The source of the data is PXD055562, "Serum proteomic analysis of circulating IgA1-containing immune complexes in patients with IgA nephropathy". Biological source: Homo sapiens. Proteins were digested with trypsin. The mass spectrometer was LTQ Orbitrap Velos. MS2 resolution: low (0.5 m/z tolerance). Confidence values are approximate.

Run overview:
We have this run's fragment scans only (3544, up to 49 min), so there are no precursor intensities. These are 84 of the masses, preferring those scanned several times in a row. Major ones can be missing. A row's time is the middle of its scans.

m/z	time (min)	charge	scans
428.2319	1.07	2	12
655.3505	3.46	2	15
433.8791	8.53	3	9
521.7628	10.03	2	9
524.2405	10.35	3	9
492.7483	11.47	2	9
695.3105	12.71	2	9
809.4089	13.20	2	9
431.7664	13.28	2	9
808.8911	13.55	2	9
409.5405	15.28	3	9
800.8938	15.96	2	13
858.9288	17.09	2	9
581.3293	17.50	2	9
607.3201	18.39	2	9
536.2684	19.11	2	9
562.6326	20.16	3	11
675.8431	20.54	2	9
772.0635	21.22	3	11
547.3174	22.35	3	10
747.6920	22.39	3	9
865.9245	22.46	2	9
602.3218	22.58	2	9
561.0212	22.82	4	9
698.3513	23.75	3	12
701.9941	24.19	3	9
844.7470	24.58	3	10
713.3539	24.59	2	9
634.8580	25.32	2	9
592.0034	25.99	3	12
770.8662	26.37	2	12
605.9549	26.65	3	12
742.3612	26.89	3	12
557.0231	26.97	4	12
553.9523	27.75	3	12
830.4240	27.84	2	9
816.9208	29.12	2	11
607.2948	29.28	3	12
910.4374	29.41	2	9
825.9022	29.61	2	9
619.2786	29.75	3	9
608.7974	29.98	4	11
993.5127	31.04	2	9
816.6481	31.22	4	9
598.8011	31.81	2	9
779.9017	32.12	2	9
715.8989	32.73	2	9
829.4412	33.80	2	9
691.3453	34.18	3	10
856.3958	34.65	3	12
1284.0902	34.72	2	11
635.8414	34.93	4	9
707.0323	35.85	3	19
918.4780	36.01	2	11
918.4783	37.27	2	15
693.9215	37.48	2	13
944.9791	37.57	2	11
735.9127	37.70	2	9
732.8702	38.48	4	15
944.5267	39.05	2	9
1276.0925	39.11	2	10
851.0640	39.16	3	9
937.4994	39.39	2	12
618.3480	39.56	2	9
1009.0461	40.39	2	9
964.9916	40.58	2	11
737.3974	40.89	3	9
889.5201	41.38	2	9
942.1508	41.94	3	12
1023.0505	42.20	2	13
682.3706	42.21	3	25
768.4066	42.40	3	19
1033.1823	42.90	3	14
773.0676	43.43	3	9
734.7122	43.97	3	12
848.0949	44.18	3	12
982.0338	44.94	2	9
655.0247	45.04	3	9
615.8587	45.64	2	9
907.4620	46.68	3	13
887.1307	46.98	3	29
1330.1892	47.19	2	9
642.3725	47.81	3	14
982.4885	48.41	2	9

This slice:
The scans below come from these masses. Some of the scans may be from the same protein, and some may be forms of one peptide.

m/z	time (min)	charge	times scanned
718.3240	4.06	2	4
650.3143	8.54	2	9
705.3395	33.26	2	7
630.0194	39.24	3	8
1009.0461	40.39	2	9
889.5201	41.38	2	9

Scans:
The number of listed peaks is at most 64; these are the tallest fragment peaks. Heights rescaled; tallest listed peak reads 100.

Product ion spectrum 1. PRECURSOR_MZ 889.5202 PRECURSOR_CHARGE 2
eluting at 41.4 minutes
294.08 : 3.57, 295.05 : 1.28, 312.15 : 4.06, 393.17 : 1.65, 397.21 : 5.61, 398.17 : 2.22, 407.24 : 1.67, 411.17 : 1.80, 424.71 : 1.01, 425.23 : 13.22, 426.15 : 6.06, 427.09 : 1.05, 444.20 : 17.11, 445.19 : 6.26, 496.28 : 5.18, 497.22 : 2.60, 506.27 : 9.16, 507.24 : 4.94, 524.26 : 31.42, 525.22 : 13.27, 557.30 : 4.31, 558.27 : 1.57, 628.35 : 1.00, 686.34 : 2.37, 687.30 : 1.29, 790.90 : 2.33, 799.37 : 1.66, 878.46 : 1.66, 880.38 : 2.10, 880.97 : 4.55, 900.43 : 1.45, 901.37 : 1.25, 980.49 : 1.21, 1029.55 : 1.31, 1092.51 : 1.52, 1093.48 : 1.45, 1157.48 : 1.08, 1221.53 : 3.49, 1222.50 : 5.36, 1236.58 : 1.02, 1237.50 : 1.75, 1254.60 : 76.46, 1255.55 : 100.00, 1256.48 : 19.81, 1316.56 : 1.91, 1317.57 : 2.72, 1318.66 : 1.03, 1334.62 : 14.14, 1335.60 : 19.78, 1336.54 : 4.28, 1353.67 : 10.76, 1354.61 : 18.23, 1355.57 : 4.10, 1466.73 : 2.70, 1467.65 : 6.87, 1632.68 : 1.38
Leading candidate: PTIIVPEQTIEIPSIK
Match probability: 99%
Also possible: none close
Protein: Apolipoprotein B-100 (APOB, P04114)
What each peak is: 294.08 (b3-H2O); 312.15 (b3); 397.21 (a4); 407.24 (b4-H2O); 425.23 (b4); 444.20 (y4); 445.19 (y4 M+1); 496.28 (a5); 506.27 (b5-H2O); 524.26 (b5); 525.22 (b5 M+1); 557.30 (y5); 558.27 (y5 M+1); 686.34 (y6); 687.30 (y6 M+1); 790.90 (y14++); 799.37 (y7); 878.46 (b8); 880.38 (precursor-H2O++); 1092.51 (b10); 1221.53 (b11); 1236.58 (y11-H2O); 1254.60 (y11); 1317.57 (b12-NH3); 1318.66 (b12-NH3 M+1); 1334.62 (b12); 1335.60 (y12-H2O); 1336.54 (y12-H2O M+1); 1353.67 (y12); 1466.73 (y13)

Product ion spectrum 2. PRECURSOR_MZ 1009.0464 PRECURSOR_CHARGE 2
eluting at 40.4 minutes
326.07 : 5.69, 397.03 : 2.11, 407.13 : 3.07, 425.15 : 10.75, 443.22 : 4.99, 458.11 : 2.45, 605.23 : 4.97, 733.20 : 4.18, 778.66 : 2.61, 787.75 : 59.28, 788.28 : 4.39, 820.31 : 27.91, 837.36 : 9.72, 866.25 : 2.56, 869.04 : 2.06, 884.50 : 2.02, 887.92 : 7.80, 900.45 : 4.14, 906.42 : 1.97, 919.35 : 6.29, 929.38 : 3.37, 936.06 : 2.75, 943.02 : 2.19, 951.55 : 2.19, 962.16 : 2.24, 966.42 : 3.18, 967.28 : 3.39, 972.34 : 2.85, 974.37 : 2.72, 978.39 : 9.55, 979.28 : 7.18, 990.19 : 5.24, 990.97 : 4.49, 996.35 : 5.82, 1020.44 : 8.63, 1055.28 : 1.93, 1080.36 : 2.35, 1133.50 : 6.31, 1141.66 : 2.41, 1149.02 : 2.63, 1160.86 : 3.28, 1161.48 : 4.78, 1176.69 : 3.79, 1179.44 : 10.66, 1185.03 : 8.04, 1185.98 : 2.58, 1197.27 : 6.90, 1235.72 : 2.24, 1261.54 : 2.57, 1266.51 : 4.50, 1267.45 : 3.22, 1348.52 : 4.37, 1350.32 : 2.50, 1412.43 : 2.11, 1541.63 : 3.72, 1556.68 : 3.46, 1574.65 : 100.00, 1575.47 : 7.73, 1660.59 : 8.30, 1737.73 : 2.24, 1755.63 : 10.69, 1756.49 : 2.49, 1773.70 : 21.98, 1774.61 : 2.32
Leading candidate: EITVPESQLTVSQFTLPK
Match probability: 99%
Also possible: none close
Protein: Apolipoprotein B-100 (APOB, P04114)
What each peak is: 326.07 (b3-H2O); 425.15 (b4-H2O); 443.22 (b4); 458.11 (y4); 605.23 (y5); 733.20 (y6); 787.75 (y14++); 820.31 (y7); 837.36 (y15++); 866.25 (b8-H2O); 887.92 (y16++); 919.35 (y8); 1020.44 (y9); 1080.36 (b10-H2O); 1133.50 (y10); 1179.44 (b11-H2O); 1261.54 (y11); 1266.51 (b12-H2O); 1348.52 (y12); 1412.43 (b13); 1541.63 (b14-H2O); 1556.68 (y14-H2O); 1574.65 (y14); 1575.47 (y14 M+1); 1660.59 (b15); 1755.63 (b16-H2O); 1756.49 (b16-H2O M+1); 1773.70 (b16); 1774.61 (b16 M+1)

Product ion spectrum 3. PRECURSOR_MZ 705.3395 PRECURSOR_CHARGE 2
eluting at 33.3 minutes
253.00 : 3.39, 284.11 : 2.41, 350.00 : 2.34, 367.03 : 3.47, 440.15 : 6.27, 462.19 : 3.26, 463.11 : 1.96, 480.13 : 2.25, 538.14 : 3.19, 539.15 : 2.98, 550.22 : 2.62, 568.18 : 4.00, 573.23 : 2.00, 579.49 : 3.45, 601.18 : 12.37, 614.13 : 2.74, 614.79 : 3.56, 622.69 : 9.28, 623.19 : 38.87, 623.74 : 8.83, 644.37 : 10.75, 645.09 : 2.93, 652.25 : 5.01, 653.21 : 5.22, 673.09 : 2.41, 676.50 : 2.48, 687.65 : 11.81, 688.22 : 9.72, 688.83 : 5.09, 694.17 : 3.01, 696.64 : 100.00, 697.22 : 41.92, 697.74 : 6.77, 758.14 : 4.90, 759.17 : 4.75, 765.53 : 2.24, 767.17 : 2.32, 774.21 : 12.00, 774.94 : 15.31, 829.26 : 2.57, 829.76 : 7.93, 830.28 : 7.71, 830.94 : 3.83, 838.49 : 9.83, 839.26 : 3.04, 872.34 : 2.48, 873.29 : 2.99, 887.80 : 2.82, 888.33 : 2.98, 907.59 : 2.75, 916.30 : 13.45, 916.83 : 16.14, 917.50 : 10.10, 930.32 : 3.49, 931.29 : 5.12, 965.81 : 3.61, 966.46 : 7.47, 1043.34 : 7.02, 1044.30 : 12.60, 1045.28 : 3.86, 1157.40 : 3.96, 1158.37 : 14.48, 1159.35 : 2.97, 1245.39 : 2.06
Leading candidate: LPQQANDYLNSF
Match probability: 70%
Also possible: none close
Protein: Apolipoprotein B-100 (APOB, P04114), if the peptide is right
What each peak is: 253.00 (y2); 367.03 (y3); 462.19 (y4-H2O); 480.13 (y4); 652.25 (b6); 696.64 (precursor-H2O++); 697.22 (precursor-NH3++); 872.34 (y7); 930.32 (b8)

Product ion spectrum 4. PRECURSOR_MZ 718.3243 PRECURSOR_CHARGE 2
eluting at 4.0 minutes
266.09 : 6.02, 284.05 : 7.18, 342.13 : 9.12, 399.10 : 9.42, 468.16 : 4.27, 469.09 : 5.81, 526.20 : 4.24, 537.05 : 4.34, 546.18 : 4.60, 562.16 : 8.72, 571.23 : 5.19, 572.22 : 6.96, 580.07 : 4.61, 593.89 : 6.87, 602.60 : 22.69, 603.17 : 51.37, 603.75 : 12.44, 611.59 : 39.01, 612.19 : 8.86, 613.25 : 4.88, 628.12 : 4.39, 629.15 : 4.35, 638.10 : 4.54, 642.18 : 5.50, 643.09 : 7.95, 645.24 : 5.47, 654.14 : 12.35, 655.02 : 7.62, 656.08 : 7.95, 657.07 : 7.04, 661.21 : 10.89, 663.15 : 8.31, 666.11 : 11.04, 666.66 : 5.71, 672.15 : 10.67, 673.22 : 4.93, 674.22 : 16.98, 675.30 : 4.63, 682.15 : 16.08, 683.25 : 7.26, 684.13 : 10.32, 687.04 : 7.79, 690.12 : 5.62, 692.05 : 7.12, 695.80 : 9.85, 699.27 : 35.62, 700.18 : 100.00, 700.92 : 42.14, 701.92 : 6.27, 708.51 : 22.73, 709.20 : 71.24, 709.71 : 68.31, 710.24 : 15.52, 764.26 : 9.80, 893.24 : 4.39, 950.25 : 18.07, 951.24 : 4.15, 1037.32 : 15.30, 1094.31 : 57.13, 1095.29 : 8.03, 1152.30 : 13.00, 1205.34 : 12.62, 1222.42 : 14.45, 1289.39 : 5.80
Leading candidate: NVQGSGETTYDHK
Match probability: 99%
Also possible: none close
Protein: Apolipoprotein B-100 (APOB, P04114)
What each peak is: 266.09 (y2-H2O); 284.05 (y2); 342.13 (b3); 399.10 (y3 or b4); 468.16 (b5-H2O); 469.09 (b5-NH3); 526.20 (b6-NH3); 562.16 (y4); 602.60 (y11-H2O++); 611.59 (y11++); 654.14 (b7-H2O); 661.21 (y12++); 663.15 (y5); 672.15 (b7); 673.22 (b7 M+1); 709.20 (precursor-H2O++); 764.26 (y6); 893.24 (y7); 950.25 (y8); 951.24 (y8 M+1); 1037.32 (y9 or b10); 1094.31 (y10); 1095.29 (y10 M+1); 1152.30 (b11); 1205.34 (y11-NH3); 1222.42 (y11); 1289.39 (b12)

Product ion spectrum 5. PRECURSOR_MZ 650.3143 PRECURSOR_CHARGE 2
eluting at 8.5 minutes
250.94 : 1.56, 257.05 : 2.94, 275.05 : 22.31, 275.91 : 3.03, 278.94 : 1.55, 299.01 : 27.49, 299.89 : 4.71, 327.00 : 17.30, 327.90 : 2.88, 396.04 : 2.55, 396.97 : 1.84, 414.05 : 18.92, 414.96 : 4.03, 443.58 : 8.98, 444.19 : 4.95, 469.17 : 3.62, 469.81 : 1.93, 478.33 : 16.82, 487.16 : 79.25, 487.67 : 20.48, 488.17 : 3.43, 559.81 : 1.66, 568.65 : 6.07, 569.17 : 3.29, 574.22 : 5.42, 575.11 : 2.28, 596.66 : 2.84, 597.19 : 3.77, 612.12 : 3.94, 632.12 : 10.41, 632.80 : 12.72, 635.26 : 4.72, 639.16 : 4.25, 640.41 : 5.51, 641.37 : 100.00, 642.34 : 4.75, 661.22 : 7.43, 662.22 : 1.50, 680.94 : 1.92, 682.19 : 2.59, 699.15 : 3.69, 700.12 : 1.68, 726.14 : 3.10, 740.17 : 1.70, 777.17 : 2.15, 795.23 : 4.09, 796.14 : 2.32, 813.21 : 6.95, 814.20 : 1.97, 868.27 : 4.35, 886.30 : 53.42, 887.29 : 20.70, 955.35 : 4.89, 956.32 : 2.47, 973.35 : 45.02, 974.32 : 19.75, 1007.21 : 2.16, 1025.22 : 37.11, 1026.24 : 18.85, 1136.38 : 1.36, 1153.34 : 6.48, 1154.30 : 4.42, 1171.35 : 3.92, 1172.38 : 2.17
Leading candidate: YYSPQSSPDKK
Match probability: 99%
Also possible: none close
Protein: Apolipoprotein B-100 (APOB, P04114)
What each peak is: 257.05 (y2-H2O); 275.05 (y2); 299.01 (a2); 327.00 (b2); 396.04 (b3-H2O); 414.05 (b3); 414.96 (b3 M+1); 443.58 (y8++); 469.17 (y4-H2O); 478.33 (y9-H2O++); 487.16 (y4); 487.67 (y9++); 574.22 (y5); 575.11 (y5 M+1); 639.16 (b5); 641.37 (precursor-H2O++); 661.22 (y6); 662.22 (y6 M+1); 726.14 (b6); 795.23 (b7-H2O); 813.21 (b7); 814.20 (b7 M+1); 868.27 (y8-H2O); 886.30 (y8); 887.29 (y8 M+1); 955.35 (y9-H2O); 973.35 (y9); 974.32 (y9 M+1); 1007.21 (b9-H2O); 1025.22 (b9); 1026.24 (b9 M+1); 1153.34 (b10); 1154.30 (b10 M+1)

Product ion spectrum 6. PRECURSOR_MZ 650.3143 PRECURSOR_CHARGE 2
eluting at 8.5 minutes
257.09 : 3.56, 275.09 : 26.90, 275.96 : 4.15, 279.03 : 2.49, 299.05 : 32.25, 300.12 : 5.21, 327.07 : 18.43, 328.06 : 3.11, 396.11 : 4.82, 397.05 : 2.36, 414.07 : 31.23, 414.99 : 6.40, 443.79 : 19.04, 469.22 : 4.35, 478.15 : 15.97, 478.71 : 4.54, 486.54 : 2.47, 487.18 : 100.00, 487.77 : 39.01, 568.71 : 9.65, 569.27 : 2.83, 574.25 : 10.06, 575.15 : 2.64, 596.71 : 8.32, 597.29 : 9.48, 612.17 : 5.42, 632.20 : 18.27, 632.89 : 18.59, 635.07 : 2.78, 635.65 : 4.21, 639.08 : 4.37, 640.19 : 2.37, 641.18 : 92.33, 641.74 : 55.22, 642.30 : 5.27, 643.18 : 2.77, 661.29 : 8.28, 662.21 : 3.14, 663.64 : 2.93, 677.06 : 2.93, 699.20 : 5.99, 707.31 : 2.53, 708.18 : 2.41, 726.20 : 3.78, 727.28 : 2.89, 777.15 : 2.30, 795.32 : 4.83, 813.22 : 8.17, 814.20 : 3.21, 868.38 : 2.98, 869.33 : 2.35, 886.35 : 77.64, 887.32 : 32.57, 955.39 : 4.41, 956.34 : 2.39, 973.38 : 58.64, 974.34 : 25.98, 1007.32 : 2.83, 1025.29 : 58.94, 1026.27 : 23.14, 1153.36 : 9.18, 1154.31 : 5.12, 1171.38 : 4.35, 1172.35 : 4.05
The same precursor as scan 5 and at about the same time. Recurring here: that scan's b10, y2, y4, y5, y6, y8, y8++ and y9.
Leading candidate: YYSPQSSPDKK
Match probability: 99%
Also possible: none close
Protein: Apolipoprotein B-100 (APOB, P04114)
What each peak is: 257.09 (y2-H2O); 275.09 (y2); 299.05 (a2); 327.07 (b2); 396.11 (b3-H2O); 414.07 (b3); 414.99 (b3 M+1); 443.79 (y8++); 469.22 (y4-H2O); 478.15 (y9-H2O++); 487.18 (y4); 568.71 (y10++); 574.25 (y5); 575.15 (y5 M+1); 639.08 (b5); 640.19 (b5 M+1); 641.18 (precursor-H2O++); 661.29 (y6); 662.21 (y6 M+1); 726.20 (b6); 795.32 (b7-H2O); 813.22 (b7); 814.20 (b7 M+1); 868.38 (y8-H2O); 886.35 (y8); 887.32 (y8 M+1); 955.39 (y9-H2O); 973.38 (y9); 974.34 (y9 M+1); 1007.32 (b9-H2O); 1025.29 (b9); 1026.27 (b9 M+1); 1153.36 (b10); 1154.31 (b10 M+1)

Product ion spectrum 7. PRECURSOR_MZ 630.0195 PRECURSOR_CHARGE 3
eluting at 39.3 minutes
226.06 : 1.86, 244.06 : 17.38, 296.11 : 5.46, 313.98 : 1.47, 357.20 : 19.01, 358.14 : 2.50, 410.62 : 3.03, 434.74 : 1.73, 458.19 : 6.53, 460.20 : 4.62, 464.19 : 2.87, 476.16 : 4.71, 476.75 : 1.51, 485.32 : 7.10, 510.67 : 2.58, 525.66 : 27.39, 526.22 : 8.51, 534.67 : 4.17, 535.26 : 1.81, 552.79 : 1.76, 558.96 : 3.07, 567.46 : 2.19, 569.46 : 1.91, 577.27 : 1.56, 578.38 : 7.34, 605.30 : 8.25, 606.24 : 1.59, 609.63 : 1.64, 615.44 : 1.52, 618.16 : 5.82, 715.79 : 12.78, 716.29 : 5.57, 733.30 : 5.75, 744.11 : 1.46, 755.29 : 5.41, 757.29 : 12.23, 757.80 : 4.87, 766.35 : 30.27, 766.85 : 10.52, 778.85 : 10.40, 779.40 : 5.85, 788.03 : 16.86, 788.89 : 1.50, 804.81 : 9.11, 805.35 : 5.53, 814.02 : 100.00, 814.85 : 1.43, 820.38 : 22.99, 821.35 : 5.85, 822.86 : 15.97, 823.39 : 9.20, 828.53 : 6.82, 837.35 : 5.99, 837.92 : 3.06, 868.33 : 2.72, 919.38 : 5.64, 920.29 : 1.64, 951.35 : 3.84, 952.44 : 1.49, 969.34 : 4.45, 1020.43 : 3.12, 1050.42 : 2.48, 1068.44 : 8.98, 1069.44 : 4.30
Relative to scan 2, this peptide measures about 129.04 Da lighter. Recurring here: scan 2's y4, y5, y6, y7, y8, y9, y14++ and y15++.
Leading candidate: ITVPESQLTVSQFTLPK
Match probability: 99%
Also possible: none close
Protein: Apolipoprotein B-100 (APOB, P04114)
What each peak is: 244.06 (y2); 296.11 (b3-H2O); 357.20 (y3); 358.14 (y3 M+1); 410.62 (y7++); 458.19 (y4); 460.20 (y8++); 476.16 (b9-H2O++); 485.32 (b9++); 510.67 (y9++); 525.66 (b10-H2O++); 534.67 (b10++); 567.46 (y10++); 578.38 (b11++); 605.30 (y5); 606.24 (y5 M+1); 715.79 (b13++); 733.30 (y6); 755.29 (b7); 757.29 (b14-H2O++); 766.35 (b14++); 778.85 (y14-H2O++); 788.03 (y14++); 814.02 (b15-H2O++); 820.38 (y7); 821.35 (y7 M+1); 822.86 (b15++); 837.35 (y15++); 868.33 (b8); 919.38 (y8); 920.29 (y8 M+1); 969.34 (b9); 1020.43 (y9); 1068.44 (b10); 1069.44 (b10 M+1)

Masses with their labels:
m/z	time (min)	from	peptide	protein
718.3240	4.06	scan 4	NVQGSGETTYDHK	APOB
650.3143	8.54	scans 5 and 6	YYSPQSSPDKK	APOB
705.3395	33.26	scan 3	LPQQANDYLNSF (uncertain)	APOB, if the peptide is right
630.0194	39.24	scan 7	ITVPESQLTVSQFTLPK	APOB
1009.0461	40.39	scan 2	EITVPESQLTVSQFTLPK	APOB
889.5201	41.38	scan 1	PTIIVPEQTIEIPSIK	APOB

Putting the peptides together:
- Scans 1, 2, 4, 5, 6 and 7: 5 peptides of Apolipoprotein B-100 (APOB, P04114). These scans cover residues 1403-1415, 3812-3829, 3853-3868 and 4025-4035 of its 4563 residues. Scan 3 may belong here too.